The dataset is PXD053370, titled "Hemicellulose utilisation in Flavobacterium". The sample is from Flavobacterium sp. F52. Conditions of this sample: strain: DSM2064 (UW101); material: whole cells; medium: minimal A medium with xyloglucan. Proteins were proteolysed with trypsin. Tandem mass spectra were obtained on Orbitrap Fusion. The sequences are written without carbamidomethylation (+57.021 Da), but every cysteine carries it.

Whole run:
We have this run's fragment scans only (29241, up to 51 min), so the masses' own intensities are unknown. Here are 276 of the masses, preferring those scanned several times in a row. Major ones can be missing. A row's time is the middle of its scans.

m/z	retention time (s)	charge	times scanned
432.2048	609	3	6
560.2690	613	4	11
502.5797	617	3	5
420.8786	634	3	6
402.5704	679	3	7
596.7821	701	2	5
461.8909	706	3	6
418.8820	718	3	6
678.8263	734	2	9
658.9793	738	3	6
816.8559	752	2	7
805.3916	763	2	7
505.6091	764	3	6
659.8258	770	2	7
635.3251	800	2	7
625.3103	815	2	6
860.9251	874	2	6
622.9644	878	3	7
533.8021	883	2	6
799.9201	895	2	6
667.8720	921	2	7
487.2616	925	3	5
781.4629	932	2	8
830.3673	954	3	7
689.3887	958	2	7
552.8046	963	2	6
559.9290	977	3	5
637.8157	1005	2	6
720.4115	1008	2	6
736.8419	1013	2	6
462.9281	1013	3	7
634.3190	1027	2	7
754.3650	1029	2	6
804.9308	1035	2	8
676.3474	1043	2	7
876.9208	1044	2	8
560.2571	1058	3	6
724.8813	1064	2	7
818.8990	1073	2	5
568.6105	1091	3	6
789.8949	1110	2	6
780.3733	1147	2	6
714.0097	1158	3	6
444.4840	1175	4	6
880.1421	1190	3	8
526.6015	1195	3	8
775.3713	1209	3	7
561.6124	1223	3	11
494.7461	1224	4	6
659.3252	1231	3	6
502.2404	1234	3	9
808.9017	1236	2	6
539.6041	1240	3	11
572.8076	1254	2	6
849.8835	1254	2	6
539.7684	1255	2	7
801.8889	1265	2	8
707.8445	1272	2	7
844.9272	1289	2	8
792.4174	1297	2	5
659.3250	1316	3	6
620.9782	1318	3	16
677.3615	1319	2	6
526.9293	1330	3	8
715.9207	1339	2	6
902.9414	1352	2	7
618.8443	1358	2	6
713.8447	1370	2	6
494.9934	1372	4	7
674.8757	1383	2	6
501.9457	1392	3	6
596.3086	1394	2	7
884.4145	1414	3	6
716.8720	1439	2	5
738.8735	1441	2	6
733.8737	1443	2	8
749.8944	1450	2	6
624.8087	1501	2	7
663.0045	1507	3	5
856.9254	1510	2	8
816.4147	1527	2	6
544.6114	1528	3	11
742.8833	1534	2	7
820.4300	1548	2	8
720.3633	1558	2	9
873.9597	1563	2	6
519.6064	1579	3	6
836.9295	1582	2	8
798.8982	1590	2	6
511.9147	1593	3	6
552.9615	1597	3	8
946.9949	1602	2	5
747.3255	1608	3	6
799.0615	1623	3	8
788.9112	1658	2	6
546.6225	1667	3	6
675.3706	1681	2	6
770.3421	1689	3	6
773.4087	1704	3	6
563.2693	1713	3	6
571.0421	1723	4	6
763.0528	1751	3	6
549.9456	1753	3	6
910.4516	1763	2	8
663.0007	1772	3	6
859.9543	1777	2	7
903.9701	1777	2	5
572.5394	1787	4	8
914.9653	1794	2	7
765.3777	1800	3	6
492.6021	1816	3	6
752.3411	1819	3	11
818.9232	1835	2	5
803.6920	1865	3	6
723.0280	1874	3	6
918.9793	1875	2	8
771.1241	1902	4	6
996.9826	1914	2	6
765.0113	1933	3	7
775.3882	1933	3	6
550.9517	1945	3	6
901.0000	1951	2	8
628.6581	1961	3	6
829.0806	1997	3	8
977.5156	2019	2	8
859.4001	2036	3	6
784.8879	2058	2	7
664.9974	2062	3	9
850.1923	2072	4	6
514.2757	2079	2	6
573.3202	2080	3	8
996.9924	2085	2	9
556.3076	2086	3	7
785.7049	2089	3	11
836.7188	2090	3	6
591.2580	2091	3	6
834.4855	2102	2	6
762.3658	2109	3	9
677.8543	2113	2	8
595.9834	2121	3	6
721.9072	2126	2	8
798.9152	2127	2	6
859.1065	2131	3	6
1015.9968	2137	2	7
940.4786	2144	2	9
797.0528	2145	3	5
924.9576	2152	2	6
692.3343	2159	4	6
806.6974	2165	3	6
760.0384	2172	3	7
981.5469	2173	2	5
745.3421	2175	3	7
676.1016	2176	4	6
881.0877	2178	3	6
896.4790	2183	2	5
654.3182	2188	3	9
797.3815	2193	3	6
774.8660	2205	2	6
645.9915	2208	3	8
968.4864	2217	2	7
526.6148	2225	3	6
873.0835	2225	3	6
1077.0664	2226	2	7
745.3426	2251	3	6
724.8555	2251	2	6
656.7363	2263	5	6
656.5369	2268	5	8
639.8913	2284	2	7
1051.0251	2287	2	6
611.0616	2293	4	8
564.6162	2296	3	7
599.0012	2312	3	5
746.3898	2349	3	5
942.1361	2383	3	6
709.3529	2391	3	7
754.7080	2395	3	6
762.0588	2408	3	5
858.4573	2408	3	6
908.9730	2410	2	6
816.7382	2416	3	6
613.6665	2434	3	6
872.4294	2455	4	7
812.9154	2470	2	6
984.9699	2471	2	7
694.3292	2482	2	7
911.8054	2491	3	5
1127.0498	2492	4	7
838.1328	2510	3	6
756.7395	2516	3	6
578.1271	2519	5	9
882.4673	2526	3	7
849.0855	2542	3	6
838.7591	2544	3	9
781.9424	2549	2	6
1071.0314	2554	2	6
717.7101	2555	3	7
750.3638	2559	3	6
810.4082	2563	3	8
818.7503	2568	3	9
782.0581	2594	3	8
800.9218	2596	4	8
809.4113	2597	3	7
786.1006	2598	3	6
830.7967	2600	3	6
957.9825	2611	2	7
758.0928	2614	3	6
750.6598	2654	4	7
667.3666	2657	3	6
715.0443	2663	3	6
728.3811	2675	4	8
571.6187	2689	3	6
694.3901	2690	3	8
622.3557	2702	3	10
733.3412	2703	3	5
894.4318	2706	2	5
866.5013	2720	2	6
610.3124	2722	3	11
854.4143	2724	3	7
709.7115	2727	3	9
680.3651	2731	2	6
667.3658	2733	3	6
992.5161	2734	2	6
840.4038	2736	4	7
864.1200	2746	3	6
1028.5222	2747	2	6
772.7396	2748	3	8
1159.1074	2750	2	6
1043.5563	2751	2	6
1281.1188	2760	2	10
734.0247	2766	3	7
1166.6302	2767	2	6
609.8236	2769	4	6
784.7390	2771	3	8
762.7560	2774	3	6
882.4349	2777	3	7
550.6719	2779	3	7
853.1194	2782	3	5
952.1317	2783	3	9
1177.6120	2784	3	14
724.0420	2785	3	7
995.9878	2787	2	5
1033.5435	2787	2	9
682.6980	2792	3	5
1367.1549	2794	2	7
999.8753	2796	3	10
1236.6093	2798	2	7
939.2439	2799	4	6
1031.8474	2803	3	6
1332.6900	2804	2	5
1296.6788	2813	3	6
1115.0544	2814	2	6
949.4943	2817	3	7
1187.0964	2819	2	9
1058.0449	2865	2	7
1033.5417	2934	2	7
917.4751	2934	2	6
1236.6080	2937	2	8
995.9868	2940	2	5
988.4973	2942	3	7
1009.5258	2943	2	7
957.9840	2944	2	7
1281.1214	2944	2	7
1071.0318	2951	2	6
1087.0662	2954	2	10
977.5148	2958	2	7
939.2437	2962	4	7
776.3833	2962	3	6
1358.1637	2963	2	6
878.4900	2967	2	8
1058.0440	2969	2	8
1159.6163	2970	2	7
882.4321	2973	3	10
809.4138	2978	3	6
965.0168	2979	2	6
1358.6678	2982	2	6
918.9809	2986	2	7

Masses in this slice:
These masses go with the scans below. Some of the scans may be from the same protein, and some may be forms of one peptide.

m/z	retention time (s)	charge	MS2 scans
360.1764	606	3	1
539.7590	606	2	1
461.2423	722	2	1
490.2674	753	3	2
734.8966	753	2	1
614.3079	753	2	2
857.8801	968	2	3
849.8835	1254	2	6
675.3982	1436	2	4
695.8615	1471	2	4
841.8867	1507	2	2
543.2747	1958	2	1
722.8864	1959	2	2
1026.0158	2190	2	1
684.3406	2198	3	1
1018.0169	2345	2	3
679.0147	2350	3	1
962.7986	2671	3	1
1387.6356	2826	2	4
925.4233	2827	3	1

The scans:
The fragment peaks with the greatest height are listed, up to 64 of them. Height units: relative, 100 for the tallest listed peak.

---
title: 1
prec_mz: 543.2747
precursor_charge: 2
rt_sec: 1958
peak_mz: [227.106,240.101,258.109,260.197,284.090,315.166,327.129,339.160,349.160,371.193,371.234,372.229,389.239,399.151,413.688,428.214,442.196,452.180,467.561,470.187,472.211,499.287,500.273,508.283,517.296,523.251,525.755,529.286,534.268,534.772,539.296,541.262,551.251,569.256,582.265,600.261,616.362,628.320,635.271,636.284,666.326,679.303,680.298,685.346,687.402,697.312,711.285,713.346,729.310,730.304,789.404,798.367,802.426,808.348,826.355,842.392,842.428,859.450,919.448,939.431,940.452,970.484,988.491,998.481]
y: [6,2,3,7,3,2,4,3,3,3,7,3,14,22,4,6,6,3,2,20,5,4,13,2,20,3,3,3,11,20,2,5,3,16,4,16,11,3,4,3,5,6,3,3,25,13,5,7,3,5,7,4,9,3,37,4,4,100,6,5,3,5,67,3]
Ion assignments: 260.197 y2 +IK, 389.239 y3 +E, 517.296 y4 +Q, 616.362 y5 +V, 687.402 y6 +A, 802.426 y7 +D, 859.450 y8 +G, 988.491 y9 +E, 399.151 b4, 470.187 b5 +A, 569.256 b6 +V, 697.312 b7 +Q, 826.355 b8 +E, 939.431 b9 +I, 499.287 y4-H2O, 500.273 y4-NH3, 842.428 y8-NH3, 970.484 y9-H2O, 452.180 b5-H2O, 551.251 b6-H2O, 679.303 b7-H2O, 808.348 b8-H2O, 541.262 a6, 534.268 parent-H2O^2, 258.109 int QE, 371.193 int QEI, 428.214 int AVQE
Matches: {"PEGDAVQEIK": "almost certain, 99%"}
From: a variant or close relative of Alpha-D-xyloside xylohydrolase (SAMN02927916_1097, A0ABY0LD85, Flavobacterium anhuiense)

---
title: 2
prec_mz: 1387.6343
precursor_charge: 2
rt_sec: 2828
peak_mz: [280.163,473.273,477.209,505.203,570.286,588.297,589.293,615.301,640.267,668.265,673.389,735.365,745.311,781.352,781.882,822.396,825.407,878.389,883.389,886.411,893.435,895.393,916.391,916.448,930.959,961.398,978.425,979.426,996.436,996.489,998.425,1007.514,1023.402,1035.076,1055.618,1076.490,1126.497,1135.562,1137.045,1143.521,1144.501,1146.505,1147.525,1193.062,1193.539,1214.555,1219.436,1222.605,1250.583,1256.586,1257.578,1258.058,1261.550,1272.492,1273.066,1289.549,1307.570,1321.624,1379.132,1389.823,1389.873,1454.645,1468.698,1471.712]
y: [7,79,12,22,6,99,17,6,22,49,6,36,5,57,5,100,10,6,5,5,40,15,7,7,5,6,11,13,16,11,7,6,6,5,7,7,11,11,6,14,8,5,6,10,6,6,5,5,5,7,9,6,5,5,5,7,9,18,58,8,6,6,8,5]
Ion assignments: 473.273 y5, 588.297 y6 +D, 735.365 y7 +F, 822.396 y8 +S, 893.435 y9 +A, 1135.562 y11 +EL, 1250.583 y12 +D, 1321.624 y13 +A, 1468.698 y14 +F, 1256.586 y22^2, 505.203 b4, 668.265 b5 +Y, 781.352 b6 +L, 895.393 b7 +N, 996.436 b8 +T, 570.286 y6-H2O, 978.425 b8-H2O, 1289.549 b10-NH3, 477.209 a4, 640.267 a5, 1379.132 parent-NH3^2, 979.426 b8-H2O iso1
Matches: {"DFQNYLNTFYFADELASFDPATGK": "almost certain, 99%"}
From: Alpha-D-xyloside xylohydrolase (SAMN02927916_1097, A0ABY0LD85, Flavobacterium anhuiense)

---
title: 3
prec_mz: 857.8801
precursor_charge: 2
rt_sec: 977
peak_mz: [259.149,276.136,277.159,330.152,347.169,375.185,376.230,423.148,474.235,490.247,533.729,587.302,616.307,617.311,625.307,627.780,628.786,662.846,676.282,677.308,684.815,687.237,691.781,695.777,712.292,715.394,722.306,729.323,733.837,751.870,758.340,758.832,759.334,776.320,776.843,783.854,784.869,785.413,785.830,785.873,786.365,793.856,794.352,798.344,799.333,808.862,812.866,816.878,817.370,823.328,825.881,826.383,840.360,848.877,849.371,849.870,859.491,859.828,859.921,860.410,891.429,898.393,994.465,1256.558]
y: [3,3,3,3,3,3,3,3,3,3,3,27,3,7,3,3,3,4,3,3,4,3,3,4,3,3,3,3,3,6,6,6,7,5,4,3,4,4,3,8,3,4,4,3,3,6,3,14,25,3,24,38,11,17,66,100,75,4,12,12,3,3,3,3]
Ion assignments: 490.247 y4, 587.302 y5 +P, 715.394 y6 +K, 627.780 y10^2, 684.815 y11^2 +N, 758.340 y12^2 +F, 793.856 y13^2 +A, 347.169 b3 +QAF, 722.306 b6 +NNM[Oxidation], 676.282 y11-NH3^2, 776.320 b13-NH3^2, 825.881 parent-CH4SO^2, 848.877 parent-H2O^2, 849.371 parent-NH3^2, 794.352 y13^2 iso1, 826.383 parent-CH4SO^2 iso1, 849.870 parent-NH3^2 iso1
Matches: {"QAFNNM[Oxidation]M[Oxidation]MKPDVEK": "about even, 60%", "QAFNNM[Oxidation]MM[Oxidation]KPDVEK": "less likely, 35%", "QAFNNMM[Oxidation]M[Oxidation]KPDVEK": "less likely, 5%"}
From: Alpha-D-xyloside xylohydrolase (SAMN02927916_1097, A0ABY0LD85, Flavobacterium anhuiense)

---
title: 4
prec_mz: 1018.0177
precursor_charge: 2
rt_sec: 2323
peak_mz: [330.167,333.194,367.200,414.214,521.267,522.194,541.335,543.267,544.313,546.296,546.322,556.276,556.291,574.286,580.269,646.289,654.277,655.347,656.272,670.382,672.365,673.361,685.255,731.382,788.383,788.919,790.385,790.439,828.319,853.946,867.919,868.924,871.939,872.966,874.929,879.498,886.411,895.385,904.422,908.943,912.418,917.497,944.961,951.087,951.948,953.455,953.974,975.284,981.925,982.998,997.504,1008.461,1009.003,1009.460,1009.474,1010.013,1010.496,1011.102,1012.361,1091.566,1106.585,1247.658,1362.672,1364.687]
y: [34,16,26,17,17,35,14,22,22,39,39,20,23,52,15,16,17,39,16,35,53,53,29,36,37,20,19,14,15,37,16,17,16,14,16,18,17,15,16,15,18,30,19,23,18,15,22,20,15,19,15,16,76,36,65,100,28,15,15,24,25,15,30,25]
Ion assignments: 333.194 y2 +WK, 672.365 y5 +PEL, 1091.566 y9, 1247.658 y11 +GV, 1362.672 y12 +D, 731.382 y13^2 +V, 330.167 b3 +ESL, 574.286 b5 +ML, 673.361 b6 +V, 788.383 b7 +D, 944.961 b17^2, 556.276 b5-H2O, 655.347 b6-H2O, 997.504 b10-H2O, 546.296 a5, 1009.003 parent-H2O^2
Matches: {"ESLMLVDGVAPNHPELWK": "highly likely, 90%"}
From: Alpha-D-xyloside xylohydrolase (SAMN02927916_1097, A0ABY0LD85, Flavobacterium anhuiense)

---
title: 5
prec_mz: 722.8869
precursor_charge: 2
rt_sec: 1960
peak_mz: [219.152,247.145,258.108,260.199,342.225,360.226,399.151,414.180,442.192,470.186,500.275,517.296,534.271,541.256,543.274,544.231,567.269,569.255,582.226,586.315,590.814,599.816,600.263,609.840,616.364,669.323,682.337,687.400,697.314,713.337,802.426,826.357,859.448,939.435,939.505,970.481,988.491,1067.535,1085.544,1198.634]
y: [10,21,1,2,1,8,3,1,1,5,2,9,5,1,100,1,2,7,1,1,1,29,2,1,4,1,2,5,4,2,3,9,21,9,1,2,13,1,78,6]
Against scan 1, this peptide measures about 359.22 Da heavier. The peaks in common include that scan's y4, y5, y6, y7, y8 and y9.
Ion assignments: 517.296 y4, 616.364 y5 +V, 687.400 y6 +A, 802.426 y7 +D, 859.448 y8 +G, 988.491 y9 +E, 1085.544 y10 +P, 543.274 y10^2, 1198.634 y11 +L, 599.816 y11^2, 247.145 b2 +VF, 360.226 b3 +L, 586.315 b5 +PE, 500.275 y4-NH3, 970.481 y9-H2O, 1067.535 y10-H2O, 534.271 y10-H2O^2, 590.814 y11-H2O^2, 258.108 int QE, 399.151 int PEGD, 470.186 int PEGDA, 569.255 int PEGDAV
Matches: {"VFLPEGDAVQEIK": "almost certain, 99%"}
From: a variant or close relative of Alpha-D-xyloside xylohydrolase (SAMN02927916_1097, A0ABY0LD85, Flavobacterium anhuiense)

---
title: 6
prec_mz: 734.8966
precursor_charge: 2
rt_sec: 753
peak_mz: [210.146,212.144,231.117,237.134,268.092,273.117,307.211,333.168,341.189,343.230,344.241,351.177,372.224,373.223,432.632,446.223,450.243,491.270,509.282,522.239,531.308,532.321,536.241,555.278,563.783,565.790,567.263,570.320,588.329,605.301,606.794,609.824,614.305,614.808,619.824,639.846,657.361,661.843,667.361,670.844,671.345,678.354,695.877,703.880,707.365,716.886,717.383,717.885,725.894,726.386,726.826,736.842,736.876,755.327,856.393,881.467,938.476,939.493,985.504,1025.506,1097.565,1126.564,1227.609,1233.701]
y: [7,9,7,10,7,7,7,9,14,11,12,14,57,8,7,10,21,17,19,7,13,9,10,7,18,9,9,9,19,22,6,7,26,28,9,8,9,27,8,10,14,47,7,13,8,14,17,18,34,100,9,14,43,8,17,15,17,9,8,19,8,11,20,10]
Ion assignments: 372.224 y3 +PQK, 509.282 y4 +H, 881.467 y7 +PQF, 938.476 y8 +G, 1025.506 y9 +S, 1126.564 y10 +T, 563.783 y10^2, 1227.609 y11 +T, 614.305 y11^2, 678.354 y12^2 +K, 343.230 b3 +IKT, 531.308 b5 +TS, 588.329 b6 +G, 1097.565 b10, 661.843 b12^2 +PQ, 491.270 y4-H2O, 555.278 y10-NH3^2, 605.301 y11-H2O^2, 570.320 b6-H2O, 725.894 parent-H2O^2, 726.386 parent-NH3^2, 614.808 y11^2 iso1
Matches: {"IKTTSGPQFHPQK": "almost certain, 99%"}
From: Alpha-D-xyloside xylohydrolase (SAMN02927916_1097, A0ABY0LD85, Flavobacterium anhuiense)

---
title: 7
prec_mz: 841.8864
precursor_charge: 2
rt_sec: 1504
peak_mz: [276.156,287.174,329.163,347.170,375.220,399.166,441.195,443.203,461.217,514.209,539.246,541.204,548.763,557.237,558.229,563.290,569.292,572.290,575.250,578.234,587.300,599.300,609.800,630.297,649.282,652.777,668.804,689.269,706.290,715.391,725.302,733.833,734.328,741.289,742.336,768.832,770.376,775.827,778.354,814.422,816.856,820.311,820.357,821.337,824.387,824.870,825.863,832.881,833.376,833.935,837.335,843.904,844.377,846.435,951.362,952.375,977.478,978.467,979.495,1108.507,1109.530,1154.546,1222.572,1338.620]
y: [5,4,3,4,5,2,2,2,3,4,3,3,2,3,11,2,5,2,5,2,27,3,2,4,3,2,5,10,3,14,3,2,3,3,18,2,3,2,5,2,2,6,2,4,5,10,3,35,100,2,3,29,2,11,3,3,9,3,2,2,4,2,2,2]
Ion assignments: 276.156 y2 +EK, 375.220 y3 +V, 587.300 y5 +PD, 715.391 y6 +K, 846.435 y7 +M, 977.478 y8 +M, 1108.507 y9 +M, 1222.572 y10 +N, 668.804 y11^2 +N, 742.336 y12^2 +F, 347.170 b3 +QAF, 461.217 b4 +N, 575.250 b5 +N, 706.290 b6 +M, 837.335 b7 +M, 768.832 b13^2, 569.292 y5-H2O, 733.833 y12-NH3^2, 329.163 b3-H2O, 443.203 b4-H2O, 557.237 b5-H2O, 558.229 b5-NH3, 689.269 b6-NH3, 820.311 b7-NH3, 951.362 b8-NH3, 832.881 parent-H2O^2, 833.376 parent-NH3^2, 441.195 int PDVE, 734.328 y12-NH3^2 iso1
Matches: {"QAFNNMMMKPDVEK": "almost certain, 99%"}
From: Alpha-D-xyloside xylohydrolase (SAMN02927916_1097, A0ABY0LD85, Flavobacterium anhuiense)

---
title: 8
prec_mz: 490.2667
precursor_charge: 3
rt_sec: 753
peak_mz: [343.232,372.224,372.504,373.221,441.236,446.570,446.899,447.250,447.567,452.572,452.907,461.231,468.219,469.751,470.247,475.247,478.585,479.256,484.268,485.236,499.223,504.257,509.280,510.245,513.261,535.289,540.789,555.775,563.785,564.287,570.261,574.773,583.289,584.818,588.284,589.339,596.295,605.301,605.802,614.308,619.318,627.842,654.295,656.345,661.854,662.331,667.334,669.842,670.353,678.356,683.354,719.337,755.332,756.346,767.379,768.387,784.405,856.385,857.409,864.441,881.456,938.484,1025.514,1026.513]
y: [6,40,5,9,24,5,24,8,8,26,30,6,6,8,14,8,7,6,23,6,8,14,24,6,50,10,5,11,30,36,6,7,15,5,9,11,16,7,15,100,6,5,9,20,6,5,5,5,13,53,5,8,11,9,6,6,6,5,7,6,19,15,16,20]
The same neutral mass as scan 6, in a different charge state and at about the same time. Shared peaks include that scan's y3, y4, y7, y8, y9, y10^2, y11^2 and y12^2.
Ion assignments: 372.224 y3 +PQK, 509.280 y4 +H, 656.345 y5 +F, 784.405 y6 +Q, 881.456 y7 +P, 441.236 y7^2, 938.484 y8 +G, 469.751 y8^2, 1025.514 y9 +S, 513.261 y9^2, 563.785 y10^2 +T, 614.308 y11^2 +T, 678.356 y12^2 +K, 452.572 y12^3, 343.232 b3 +IKT, 661.854 b12^2, 767.379 y6-NH3, 864.441 y7-NH3, 461.231 y8-NH3^2, 504.257 y9-H2O^2, 605.301 y11-H2O^2, 605.802 y11-NH3^2, 669.842 y12-NH3^2, 484.268 parent-H2O^3, 510.245 int PQFH, 452.907 y12^3 iso1, 564.287 y10^2 iso1, 1026.513 y9 iso1
Matches: {"IKTTSGPQFHPQK": "almost certain, 99%"}
From: Alpha-D-xyloside xylohydrolase (SAMN02927916_1097, A0ABY0LD85, Flavobacterium anhuiense)

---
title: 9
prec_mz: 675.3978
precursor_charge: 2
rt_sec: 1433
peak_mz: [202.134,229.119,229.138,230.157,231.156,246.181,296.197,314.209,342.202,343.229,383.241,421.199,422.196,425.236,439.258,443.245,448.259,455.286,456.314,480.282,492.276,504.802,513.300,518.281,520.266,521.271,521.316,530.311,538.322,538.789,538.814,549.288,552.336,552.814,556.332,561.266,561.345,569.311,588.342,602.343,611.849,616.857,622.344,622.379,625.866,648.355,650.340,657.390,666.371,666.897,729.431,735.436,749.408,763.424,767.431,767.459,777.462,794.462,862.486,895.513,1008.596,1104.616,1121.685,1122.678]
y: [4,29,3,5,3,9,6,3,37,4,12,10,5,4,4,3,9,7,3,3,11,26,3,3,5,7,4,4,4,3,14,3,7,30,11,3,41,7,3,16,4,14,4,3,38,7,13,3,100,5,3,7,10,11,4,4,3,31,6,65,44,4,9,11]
Ion assignments: 246.181 y2 +VK, 383.241 y3 +H, 569.311 y4 +W, 666.371 y5 +P, 794.462 y6 +K, 895.513 y7 +T, 448.259 y7^2, 1008.596 y8 +L, 504.802 y8^2, 1121.685 y9 +I, 561.345 y9^2, 625.866 y10^2 +E, 229.119 b2 +VE, 342.202 b3 +I, 455.286 b4 +L, 556.332 b5 +T, 1104.616 b9, 552.814 b9^2, 602.343 b10^2 +V, 439.258 y7-H2O^2, 552.336 y9-H2O^2, 616.857 y10-H2O^2, 538.322 b5-H2O, 314.209 a3, 421.199 int PWH, 456.314 int ILTK, 520.266 int PWHV, 549.288 int KPWH, 1122.678 y9 iso1
Matches: {"VEILTKPWHVK": "almost certain, 99%"}
From: Alpha-D-xyloside xylohydrolase (SAMN02927916_1097, A0ABY0LD85, Flavobacterium anhuiense)

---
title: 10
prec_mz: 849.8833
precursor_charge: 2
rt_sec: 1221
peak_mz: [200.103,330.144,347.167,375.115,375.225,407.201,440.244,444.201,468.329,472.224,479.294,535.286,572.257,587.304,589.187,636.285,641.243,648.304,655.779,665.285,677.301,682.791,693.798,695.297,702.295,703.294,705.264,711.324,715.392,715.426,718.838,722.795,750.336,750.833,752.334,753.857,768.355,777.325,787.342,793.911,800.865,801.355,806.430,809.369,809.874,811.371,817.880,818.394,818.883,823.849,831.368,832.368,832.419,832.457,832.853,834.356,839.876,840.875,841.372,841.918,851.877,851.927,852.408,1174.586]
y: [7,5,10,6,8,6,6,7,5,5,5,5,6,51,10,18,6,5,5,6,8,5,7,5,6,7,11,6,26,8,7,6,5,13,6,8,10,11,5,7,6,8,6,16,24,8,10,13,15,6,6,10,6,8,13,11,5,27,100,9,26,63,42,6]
Relative to scan 7, this peptide measures about 15.99 Da heavier. Recurring here: scan 7's b3, y3, y5 and y6. Shifted by that mass, divided by the ion's charge: that scan's y12^2 to 750.336.
Ion assignments: 375.225 y3 +VEK, 587.304 y5 +PD, 715.392 y6 +K, 750.336 y12^2, 200.103 b2 +QA, 347.167 b3 +F, 330.144 b3-NH3, 705.264 b6-NH3, 703.294 b12-H2O^2, 817.880 parent-CH4SO^2, 840.875 parent-H2O^2, 841.372 parent-NH3^2, 472.224 int MKPD
Matches: {"QAFNNM[Oxidation]MMKPDVEK": "highly likely, 85%", "something unlisted": "less likely, 15%"}
From: Alpha-D-xyloside xylohydrolase (SAMN02927916_1097, A0ABY0LD85, Flavobacterium anhuiense)

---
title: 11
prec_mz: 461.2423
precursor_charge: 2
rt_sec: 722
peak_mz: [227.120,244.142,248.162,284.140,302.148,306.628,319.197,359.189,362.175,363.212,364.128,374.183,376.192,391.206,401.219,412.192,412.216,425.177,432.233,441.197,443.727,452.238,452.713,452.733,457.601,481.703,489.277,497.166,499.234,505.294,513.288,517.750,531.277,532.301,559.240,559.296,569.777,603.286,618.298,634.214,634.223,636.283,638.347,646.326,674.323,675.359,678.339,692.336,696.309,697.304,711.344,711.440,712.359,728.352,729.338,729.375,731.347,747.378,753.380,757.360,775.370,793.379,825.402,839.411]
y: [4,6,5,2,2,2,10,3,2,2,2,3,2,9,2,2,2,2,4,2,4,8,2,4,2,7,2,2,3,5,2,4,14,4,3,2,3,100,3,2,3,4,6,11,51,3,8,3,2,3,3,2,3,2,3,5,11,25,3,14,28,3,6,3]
Ion assignments: 248.162 y2 +TK, 319.197 y3 +A, 531.277 y5 +PD, 678.339 y6 +F, 244.142 b2 +SR, 391.206 b3 +F, 603.286 b5 +PD, 302.148 b5^2, 674.323 b6 +A, 775.370 b7 +T, 374.183 b3-NH3, 757.360 b7-H2O, 363.212 a3, 646.326 a6, 747.378 a7, 452.238 parent-H2O^2, 452.733 parent-NH3^2
Matches: {"SRFPDATK": "almost certain, 98%"}
From: a variant or close relative of Alpha-D-xyloside xylohydrolase (SAMN02927916_1097, A0ABY0LD85, Flavobacterium anhuiense)

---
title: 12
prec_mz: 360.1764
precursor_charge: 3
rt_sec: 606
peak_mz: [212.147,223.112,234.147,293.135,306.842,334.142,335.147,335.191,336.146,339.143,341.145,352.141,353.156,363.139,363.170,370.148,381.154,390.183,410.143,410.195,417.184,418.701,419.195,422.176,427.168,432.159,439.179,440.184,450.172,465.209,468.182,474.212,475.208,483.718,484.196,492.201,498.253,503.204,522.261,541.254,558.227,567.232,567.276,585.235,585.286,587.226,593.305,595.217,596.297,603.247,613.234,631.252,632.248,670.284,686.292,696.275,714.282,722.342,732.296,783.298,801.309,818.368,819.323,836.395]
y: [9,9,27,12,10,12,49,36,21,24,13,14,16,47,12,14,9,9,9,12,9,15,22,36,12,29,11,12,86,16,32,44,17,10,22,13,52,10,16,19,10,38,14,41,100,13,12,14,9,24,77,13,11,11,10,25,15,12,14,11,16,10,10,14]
Ion assignments: 234.147 y2 +SK, 335.191 y3 +T, 498.253 y4 +Y, 585.286 y5 +S, 722.342 y6 +H, 390.183 y7^2 +G, 836.395 y8 +G, 418.701 y8^2, 567.276 y5-H2O, 818.368 y8-H2O, 474.212 y9-H2O^2, 339.143 int GGHS, 439.179 int SYTS
Matches: {"IEGGHSYTSK": "almost certain, 99%"}
From: Alpha-D-xyloside xylohydrolase (SAMN02927916_1097, A0ABY0LD85, Flavobacterium anhuiense)

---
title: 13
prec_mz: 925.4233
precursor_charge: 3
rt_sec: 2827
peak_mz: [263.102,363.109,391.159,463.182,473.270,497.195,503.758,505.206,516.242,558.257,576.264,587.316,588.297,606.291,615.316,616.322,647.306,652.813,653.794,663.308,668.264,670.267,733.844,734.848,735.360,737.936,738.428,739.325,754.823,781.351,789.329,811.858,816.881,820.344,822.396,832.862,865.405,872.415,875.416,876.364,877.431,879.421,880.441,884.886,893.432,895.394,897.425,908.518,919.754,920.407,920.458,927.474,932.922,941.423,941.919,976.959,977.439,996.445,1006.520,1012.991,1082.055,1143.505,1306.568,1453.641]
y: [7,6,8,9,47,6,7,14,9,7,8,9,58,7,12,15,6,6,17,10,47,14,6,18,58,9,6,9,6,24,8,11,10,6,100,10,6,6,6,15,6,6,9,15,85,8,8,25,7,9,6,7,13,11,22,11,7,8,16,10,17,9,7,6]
The same neutral mass as scan 2, at another charge and at about the same time. The peaks in common include scan 2's b6, b7, b8, y5, y6, y7, y8 and y9.
Ion assignments: 473.270 y5, 588.297 y6 +D, 735.360 y7 +F, 822.396 y8 +S, 893.432 y9 +A, 1006.520 y10 +L, 503.758 y10^2, 734.848 y14^2, 263.102 b2 +DF, 391.159 b3 +Q, 505.206 b4 +N, 668.264 b5 +Y, 781.351 b6 +L, 895.394 b7 +N, 996.445 b8 +T, 1143.505 b9 +F, 1306.568 b10 +Y, 1453.641 b11 +F, 875.416 y9-H2O, 652.813 y13-NH3^2, 919.754 parent-NH3^3, 463.182 int FADE
Matches: {"DFQNYLNTFYFADELASFDPATGK": "almost certain, 99%"}
From: Alpha-D-xyloside xylohydrolase (SAMN02927916_1097, A0ABY0LD85, Flavobacterium anhuiense)

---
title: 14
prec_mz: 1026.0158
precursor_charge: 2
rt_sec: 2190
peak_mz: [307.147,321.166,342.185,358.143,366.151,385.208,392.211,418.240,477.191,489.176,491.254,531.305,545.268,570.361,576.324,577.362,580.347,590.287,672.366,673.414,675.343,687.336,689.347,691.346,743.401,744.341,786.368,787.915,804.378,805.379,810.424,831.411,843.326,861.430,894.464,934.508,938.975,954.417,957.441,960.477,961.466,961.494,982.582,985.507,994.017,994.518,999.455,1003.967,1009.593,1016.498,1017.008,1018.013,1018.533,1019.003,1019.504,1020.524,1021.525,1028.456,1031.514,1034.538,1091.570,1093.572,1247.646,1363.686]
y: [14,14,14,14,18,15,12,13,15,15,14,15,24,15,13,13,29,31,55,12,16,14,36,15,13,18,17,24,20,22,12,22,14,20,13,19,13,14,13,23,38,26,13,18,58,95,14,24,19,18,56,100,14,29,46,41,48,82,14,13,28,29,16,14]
Compared with scan 4, this peptide measures about 16.00 Da heavier. Recurring here: scan 4's y5, y9 and y11. Shifted by that mass: scan 4's b5 to 590.287, b6 to 689.347, b7 to 804.378.
Ion assignments: 672.366 y5, 1020.524 y8 +PNH, 1091.570 y9 +A, 1247.646 y11 +GV, 787.915 y14^2 +LVD, 861.430 y15^2 +M[Oxidation], 961.494 y17^2 +SL, 590.287 b5, 689.347 b6 +V, 804.378 b7 +D, 960.477 b9 +GV, 1031.514 b10 +A, 786.368 b7-H2O, 994.017 parent-CH4SO^2, 1017.008 parent-H2O^2, 385.208 int LVDG, 994.518 parent-CH4SO^2 iso1, 1021.525 y8 iso1
Matches: {"ESLM[Oxidation]LVDGVAPNHPELWK": "almost certain, 99%"}
From: Alpha-D-xyloside xylohydrolase (SAMN02927916_1097, A0ABY0LD85, Flavobacterium anhuiense)

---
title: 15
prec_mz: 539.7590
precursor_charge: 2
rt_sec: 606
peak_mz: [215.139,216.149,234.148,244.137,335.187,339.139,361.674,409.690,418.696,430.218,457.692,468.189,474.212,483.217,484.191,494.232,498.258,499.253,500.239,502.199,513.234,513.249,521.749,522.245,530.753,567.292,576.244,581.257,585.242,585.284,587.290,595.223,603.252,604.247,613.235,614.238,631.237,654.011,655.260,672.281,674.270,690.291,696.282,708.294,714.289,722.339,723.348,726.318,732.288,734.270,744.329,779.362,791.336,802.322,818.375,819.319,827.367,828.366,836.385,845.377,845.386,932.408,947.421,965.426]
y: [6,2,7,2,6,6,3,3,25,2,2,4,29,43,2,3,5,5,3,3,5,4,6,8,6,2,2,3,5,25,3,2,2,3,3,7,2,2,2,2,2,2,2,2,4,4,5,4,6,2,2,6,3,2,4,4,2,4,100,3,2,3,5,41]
The same neutral mass as scan 12, in a different charge state and at about the same time. The peaks in common include scan 12's y2, y3, y4, y5, y6, y8 and y8^2.
Ion assignments: 234.148 y2 +SK, 335.187 y3 +T, 498.258 y4 +Y, 585.284 y5 +S, 722.339 y6 +H, 361.674 y6^2, 779.362 y7 +G, 836.385 y8 +G, 418.696 y8^2, 965.426 y9 +E, 483.217 y9^2, 494.232 b5, 581.257 b6 +S, 744.329 b7 +Y, 845.377 b8 +T, 932.408 b9 +S, 818.375 y8-H2O, 409.690 y8-H2O^2, 947.421 y9-H2O, 474.212 y9-H2O^2, 726.318 b7-H2O, 827.367 b8-H2O, 457.692 b9-H2O^2, 215.139 a2, 530.753 parent-H2O^2, 339.139 int GGHS
Matches: {"IEGGHSYTSK": "almost certain, 99%"}
From: Alpha-D-xyloside xylohydrolase (SAMN02927916_1097, A0ABY0LD85, Flavobacterium anhuiense)

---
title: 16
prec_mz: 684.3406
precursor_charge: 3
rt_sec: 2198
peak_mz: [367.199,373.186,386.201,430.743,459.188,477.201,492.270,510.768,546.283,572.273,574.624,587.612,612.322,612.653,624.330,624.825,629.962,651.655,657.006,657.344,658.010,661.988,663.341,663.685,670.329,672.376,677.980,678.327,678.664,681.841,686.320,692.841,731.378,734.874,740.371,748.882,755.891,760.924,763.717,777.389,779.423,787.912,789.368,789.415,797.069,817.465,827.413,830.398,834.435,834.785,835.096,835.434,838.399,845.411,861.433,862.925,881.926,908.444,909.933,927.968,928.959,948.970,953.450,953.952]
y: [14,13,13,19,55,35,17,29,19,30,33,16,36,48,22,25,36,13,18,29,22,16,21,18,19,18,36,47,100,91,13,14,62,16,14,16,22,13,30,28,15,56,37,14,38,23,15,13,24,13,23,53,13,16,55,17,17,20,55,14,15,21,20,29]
Same neutral mass as scan 14, in a different charge state and at about the same time. The peaks in common include scan 14's y5, y14^2 and y15^2.
Ion assignments: 672.376 y5, 510.768 y8^2 +PNH, 546.283 y9^2 +A, 624.330 y11^2 +GV, 681.841 y12^2 +D, 731.378 y13^2 +V, 787.912 y14^2 +L, 861.433 y15^2 +M[Oxidation], 574.624 y15^3, 612.322 y16^3 +L, 477.201 b4, 459.188 b4-H2O, 572.273 b5-H2O, 678.664 parent-NH3^3, 612.653 y16^3 iso1
Matches: {"ESLM[Oxidation]LVDGVAPNHPELWK": "highly likely, 90%"}
From: Alpha-D-xyloside xylohydrolase (SAMN02927916_1097, A0ABY0LD85, Flavobacterium anhuiense)

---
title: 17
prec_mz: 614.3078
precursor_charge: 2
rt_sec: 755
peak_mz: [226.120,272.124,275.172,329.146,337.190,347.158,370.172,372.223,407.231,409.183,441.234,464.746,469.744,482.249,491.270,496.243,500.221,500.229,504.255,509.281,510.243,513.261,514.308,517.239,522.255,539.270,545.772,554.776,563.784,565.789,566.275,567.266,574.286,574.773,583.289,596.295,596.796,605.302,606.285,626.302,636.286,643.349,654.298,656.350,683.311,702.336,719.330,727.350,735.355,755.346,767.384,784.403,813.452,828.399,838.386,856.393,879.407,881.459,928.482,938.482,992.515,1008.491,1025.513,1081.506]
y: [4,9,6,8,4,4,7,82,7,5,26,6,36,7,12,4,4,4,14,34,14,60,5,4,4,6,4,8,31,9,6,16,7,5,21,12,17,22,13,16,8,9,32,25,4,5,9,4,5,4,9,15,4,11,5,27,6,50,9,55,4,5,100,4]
Compared with scan 8, this peptide measures about 241.18 Da lighter. Recurring here: scan 8's y6, y7, y7^2, y8, y8^2, y9, y9^2 and y10^2.
Ion assignments: 275.172 y2 +QK, 372.223 y3 +P, 509.281 y4 +H, 656.350 y5 +F, 784.403 y6 +Q, 881.459 y7 +P, 441.234 y7^2, 938.482 y8 +G, 469.744 y8^2, 1025.513 y9 +S, 513.261 y9^2, 563.784 y10^2 +T, 347.158 b4, 719.330 b7 +PQF, 856.393 b8 +H, 1081.506 b10 +PQ, 491.270 y4-H2O, 767.384 y6-NH3, 1008.491 y9-NH3, 504.255 y9-H2O^2, 554.776 y10-H2O^2, 272.124 b3-H2O, 329.146 b4-H2O, 838.386 b8-H2O, 828.399 a8, 605.302 parent-H2O^2, 226.120 int PQ, 370.172 int SGPQ, 510.243 int PQFH, 735.355 int PQFHPQ
Matches: {"TTSGPQFHPQK": "almost certain, 99%"}
From: Alpha-D-xyloside xylohydrolase (SAMN02927916_1097, A0ABY0LD85, Flavobacterium anhuiense)

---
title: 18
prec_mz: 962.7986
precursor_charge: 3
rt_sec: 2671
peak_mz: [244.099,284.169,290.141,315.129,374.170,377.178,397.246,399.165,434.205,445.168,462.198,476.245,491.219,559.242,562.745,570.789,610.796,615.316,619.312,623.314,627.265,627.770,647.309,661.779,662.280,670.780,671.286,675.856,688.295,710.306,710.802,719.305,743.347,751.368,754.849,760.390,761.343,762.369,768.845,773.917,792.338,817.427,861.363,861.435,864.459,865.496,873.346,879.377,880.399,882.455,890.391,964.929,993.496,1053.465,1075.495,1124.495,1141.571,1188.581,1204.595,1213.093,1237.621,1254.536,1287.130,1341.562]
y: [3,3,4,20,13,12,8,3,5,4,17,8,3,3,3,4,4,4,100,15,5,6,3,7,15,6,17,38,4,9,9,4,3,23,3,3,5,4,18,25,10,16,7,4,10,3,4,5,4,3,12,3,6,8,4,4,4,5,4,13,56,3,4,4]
Ion assignments: 290.141 y2 +DR, 377.178 y3 +S, 476.245 y4 +V, 623.314 y5 +F, 751.368 y6 +Q, 864.459 y7 +I, 993.496 y8 +E, 570.789 y9^2 +F, 1237.621 y10 +P, 619.312 y10^2, 675.856 y11^2 +L, 773.917 y13^2 +PV, 817.427 y14^2 +S, 1213.093 y21^2, 315.129 b3 +ANE, 462.198 b4 +F, 559.242 b5 +P, 761.343 b7 +TT, 890.391 b8 +E, 1053.465 b9 +Y, 1124.495 b10 +A, 610.796 y10-NH3^2, 1204.595 y21-NH3^2, 445.168 b4-NH3, 743.347 b7-H2O, 873.346 b8-NH3, 434.205 a4, 374.170 int EFP, 397.246 int SPVL, 615.316 int PFEIQ
Matches: {"ANEFPTTEYAESPVLPFEIQFVSDR": "highly likely, 90%", "ANEFPTTEYEASPVLPFEIQFVSDR": "less likely, 5%"}
From: a variant or close relative of Alpha-D-xyloside xylohydrolase (SAMN02927916_1097, A0ABY0LD85, Flavobacterium anhuiense)

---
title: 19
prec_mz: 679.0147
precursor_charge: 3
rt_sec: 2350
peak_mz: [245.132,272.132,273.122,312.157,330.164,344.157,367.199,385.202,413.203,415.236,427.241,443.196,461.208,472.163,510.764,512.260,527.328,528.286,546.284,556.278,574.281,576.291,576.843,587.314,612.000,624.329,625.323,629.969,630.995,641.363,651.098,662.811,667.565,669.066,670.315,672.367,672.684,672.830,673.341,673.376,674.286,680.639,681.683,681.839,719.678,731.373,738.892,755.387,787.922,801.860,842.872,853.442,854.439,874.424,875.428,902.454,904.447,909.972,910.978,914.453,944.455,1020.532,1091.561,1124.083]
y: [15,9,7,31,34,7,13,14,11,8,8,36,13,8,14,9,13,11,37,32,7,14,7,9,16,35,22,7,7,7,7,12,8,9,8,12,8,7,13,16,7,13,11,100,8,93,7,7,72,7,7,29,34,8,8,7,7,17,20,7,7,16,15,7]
Same neutral mass as scan 4, in a different charge state and at about the same time. The peaks in common include that scan's b3, b5, y5, y9 and y13^2.
Ion assignments: 672.367 y5, 1020.532 y8 +PNH, 510.764 y8^2, 1091.561 y9 +A, 546.284 y9^2, 624.329 y11^2 +GV, 681.839 y12^2 +D, 731.373 y13^2 +V, 787.922 y14^2 +L, 853.442 y15^2 +M, 909.972 y16^2 +L, 330.164 b3 +ESL, 461.208 b4 +M, 574.281 b5 +L, 587.314 y10-NH3^2, 672.830 y12-H2O^2, 312.157 b3-H2O, 443.196 b4-H2O, 556.278 b5-H2O, 673.341 parent-NH3^3, 245.132 int LM
Matches: {"ESLMLVDGVAPNHPELWK": "almost certain, 99%"}
From: Alpha-D-xyloside xylohydrolase (SAMN02927916_1097, A0ABY0LD85, Flavobacterium anhuiense)

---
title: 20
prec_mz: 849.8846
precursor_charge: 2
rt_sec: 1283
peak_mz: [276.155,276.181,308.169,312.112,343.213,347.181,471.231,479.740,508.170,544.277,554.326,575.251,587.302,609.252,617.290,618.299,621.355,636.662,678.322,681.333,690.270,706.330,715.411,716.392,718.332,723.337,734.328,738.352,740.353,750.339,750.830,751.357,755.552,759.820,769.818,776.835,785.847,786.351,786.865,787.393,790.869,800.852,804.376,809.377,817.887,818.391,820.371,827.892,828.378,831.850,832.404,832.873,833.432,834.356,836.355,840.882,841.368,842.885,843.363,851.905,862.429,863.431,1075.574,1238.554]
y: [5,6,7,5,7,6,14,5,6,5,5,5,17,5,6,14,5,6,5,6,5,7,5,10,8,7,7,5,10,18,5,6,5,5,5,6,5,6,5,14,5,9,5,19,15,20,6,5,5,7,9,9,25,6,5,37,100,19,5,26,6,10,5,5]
Against scan 7, this peptide measures about 16.00 Da heavier. Recurring here: scan 7's b5, y2 and y5. Moved by the same mass, divided by the ion's charge: scan 7's b13^2 to 776.835, y7 to 862.429, y10 to 1238.554, y12^2 to 750.339.
Ion assignments: 276.155 y2 +EK, 587.302 y5 +PDV, 715.411 y6 +K, 862.429 y7 +M[Oxidation], 1238.554 y10 +NMM, 750.339 y12^2 +FN, 785.847 y13^2 +A, 575.251 b5, 776.835 b13^2, 718.332 y12-CH4SO^2, 817.887 parent-CH4SO^2, 840.882 parent-H2O^2, 841.368 parent-NH3^2, 786.351 y13^2 iso1, 818.391 parent-CH4SO^2 iso1
Matches: {"QAFNNMMM[Oxidation]KPDVEK": "more likely than not, 80%", "QAFNNMM[Oxidation]MKPDVEK": "less likely, 10%", "QAFNNM[Oxidation]MMKPDVEK": "less likely, 10%"}
From: Alpha-D-xyloside xylohydrolase (SAMN02927916_1097, A0ABY0LD85, Flavobacterium anhuiense)

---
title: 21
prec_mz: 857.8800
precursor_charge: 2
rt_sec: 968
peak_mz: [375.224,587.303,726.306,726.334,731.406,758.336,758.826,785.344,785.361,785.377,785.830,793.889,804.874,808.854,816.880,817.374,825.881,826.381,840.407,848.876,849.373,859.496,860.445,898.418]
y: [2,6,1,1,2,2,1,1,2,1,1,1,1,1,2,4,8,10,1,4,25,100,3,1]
Ion assignments: 375.224 y3 +VEK, 587.303 y5 +PD, 758.336 y12^2, 726.334 y12-CH4SO^2, 785.344 y13-NH3^2, 825.881 parent-CH4SO^2, 848.876 parent-H2O^2, 849.373 parent-NH3^2, 826.381 parent-CH4SO^2 iso1
Matches: {"QAFNNM[Oxidation]M[Oxidation]MKPDVEK": "less likely, 25%", "QAFNNM[Oxidation]MM[Oxidation]KPDVEK": "less likely, 20%", "QAFNNMM[Oxidation]M[Oxidation]KPDVEK": "less likely, 15%", "something unlisted": "about even, 40%"}
From: Alpha-D-xyloside xylohydrolase (SAMN02927916_1097, A0ABY0LD85, Flavobacterium anhuiense), if the peptide is right

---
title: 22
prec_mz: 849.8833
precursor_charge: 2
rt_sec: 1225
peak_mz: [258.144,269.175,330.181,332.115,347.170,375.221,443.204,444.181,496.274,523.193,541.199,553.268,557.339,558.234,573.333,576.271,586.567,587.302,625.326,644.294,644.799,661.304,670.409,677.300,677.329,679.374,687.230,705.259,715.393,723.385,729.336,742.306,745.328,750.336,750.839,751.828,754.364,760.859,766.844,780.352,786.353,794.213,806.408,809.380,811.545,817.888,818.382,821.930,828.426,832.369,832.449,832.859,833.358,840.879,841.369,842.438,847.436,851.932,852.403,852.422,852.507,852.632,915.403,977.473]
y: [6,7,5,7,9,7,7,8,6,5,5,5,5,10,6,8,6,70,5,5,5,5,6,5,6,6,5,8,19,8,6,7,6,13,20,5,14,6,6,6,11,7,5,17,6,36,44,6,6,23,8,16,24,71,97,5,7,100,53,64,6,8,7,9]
Same precursor as scan 10 and at about the same time. Shared peaks include scan 10's b3, y3, y5, y6 and y12^2.
Ion assignments: 375.221 y3 +VEK, 587.302 y5 +PD, 715.393 y6 +K, 977.473 y8 +MM, 750.336 y12^2, 347.170 b3 +QAF, 258.144 y2-H2O, 828.426 y7-H2O, 443.204 b4-H2O, 444.181 b4-NH3, 558.234 b5-NH3, 705.259 b6-NH3, 817.888 parent-CH4SO^2, 840.879 parent-H2O^2, 841.369 parent-NH3^2, 523.193 int FNNM[Oxidation], 750.839 y12^2 iso1
Matches: {"QAFNNM[Oxidation]MMKPDVEK": "highly likely, 90%"}
From: Alpha-D-xyloside xylohydrolase (SAMN02927916_1097, A0ABY0LD85, Flavobacterium anhuiense)

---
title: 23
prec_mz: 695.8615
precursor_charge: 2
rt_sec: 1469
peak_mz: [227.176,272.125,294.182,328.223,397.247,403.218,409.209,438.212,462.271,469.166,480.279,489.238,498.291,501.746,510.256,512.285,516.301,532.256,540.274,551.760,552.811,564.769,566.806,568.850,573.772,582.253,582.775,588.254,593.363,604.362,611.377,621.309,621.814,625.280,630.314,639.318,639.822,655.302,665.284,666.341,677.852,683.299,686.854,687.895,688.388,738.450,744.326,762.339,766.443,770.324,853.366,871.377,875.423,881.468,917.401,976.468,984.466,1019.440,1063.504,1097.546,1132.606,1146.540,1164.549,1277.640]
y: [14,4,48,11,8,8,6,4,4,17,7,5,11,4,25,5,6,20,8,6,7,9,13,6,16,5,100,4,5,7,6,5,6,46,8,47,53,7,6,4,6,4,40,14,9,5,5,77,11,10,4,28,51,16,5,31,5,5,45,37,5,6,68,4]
Ion assignments: 294.182 y2 +FK, 409.209 y3 +D, 510.256 y4 +T, 625.280 y5 +D, 762.339 y6 +H, 875.423 y7 +L, 438.212 y7^2, 976.468 y8 +T, 1063.504 y9 +S, 532.256 y9^2, 1164.549 y10 +T, 582.775 y10^2, 1277.640 y11 +L, 639.318 y11^2, 227.176 b2 +LL, 328.223 b3 +T, 516.301 b5 +ST, 766.443 b7 +LH, 881.468 b8 +D, 1097.546 b10 +TD, 744.326 y6-H2O, 1146.540 y10-H2O, 573.772 y10-H2O^2, 630.314 y11-H2O^2, 397.247 b4-H2O, 498.291 b5-H2O, 611.377 b6-H2O, 540.274 b10-H2O^2, 738.450 a7, 686.854 parent-H2O^2, 403.218 int LTST, 469.166 int HDTD, 639.822 y11^2 iso1
Matches: {"LLTSTLHDTDFK": "almost certain, 99%"}
From: Alpha-D-xyloside xylohydrolase (SAMN02927916_1097, A0ABY0LD85, Flavobacterium anhuiense)

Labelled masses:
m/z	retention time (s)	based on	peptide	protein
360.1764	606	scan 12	IEGGHSYTSK	Alpha-D-xyloside xylohydrolase (A0ABY0LD85)
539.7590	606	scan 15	IEGGHSYTSK	Alpha-D-xyloside xylohydrolase (A0ABY0LD85)
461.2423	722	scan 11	SRFPDATK	a variant or close relative of Alpha-D-xyloside xylohydrolase (A0ABY0LD85)
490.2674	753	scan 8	IKTTSGPQFHPQK	Alpha-D-xyloside xylohydrolase (A0ABY0LD85)
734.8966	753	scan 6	IKTTSGPQFHPQK	Alpha-D-xyloside xylohydrolase (A0ABY0LD85)
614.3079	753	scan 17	TTSGPQFHPQK	Alpha-D-xyloside xylohydrolase (A0ABY0LD85)
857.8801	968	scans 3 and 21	QAFNNM[Oxidation]M[Oxidation]MKPDVEK (site uncertain)	Alpha-D-xyloside xylohydrolase (A0ABY0LD85)
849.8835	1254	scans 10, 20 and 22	QAFNNM[Oxidation]MMKPDVEK	Alpha-D-xyloside xylohydrolase (A0ABY0LD85)
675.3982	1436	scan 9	VEILTKPWHVK	Alpha-D-xyloside xylohydrolase (A0ABY0LD85)
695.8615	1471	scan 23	LLTSTLHDTDFK	Alpha-D-xyloside xylohydrolase (A0ABY0LD85)
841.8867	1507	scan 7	QAFNNMMMKPDVEK	Alpha-D-xyloside xylohydrolase (A0ABY0LD85)
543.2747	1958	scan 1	PEGDAVQEIK	a variant or close relative of Alpha-D-xyloside xylohydrolase (A0ABY0LD85)
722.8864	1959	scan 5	VFLPEGDAVQEIK	a variant or close relative of Alpha-D-xyloside xylohydrolase (A0ABY0LD85)
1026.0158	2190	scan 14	ESLM[Oxidation]LVDGVAPNHPELWK	Alpha-D-xyloside xylohydrolase (A0ABY0LD85)
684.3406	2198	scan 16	ESLM[Oxidation]LVDGVAPNHPELWK	Alpha-D-xyloside xylohydrolase (A0ABY0LD85)
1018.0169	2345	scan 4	ESLMLVDGVAPNHPELWK	Alpha-D-xyloside xylohydrolase (A0ABY0LD85)
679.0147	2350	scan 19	ESLMLVDGVAPNHPELWK	Alpha-D-xyloside xylohydrolase (A0ABY0LD85)
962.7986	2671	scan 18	ANEFPTTEYAESPVLPFEIQFVSDR	a variant or close relative of Alpha-D-xyloside xylohydrolase (A0ABY0LD85)
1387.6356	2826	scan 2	DFQNYLNTFYFADELASFDPATGK	Alpha-D-xyloside xylohydrolase (A0ABY0LD85)
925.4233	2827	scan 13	DFQNYLNTFYFADELASFDPATGK	Alpha-D-xyloside xylohydrolase (A0ABY0LD85)

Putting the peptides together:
- Scans 1, 2, 3, 4, 5, 6, 7, 8, 9, 10, 11, 12, 13, 14, 15, 16, 17, 18, 19, 20, 22 and 23: 12 peptides of Alpha-D-xyloside xylohydrolase (SAMN02927916_1097, A0ABY0LD85, Flavobacterium anhuiense) or of its close relatives. Scan 21 may belong here too.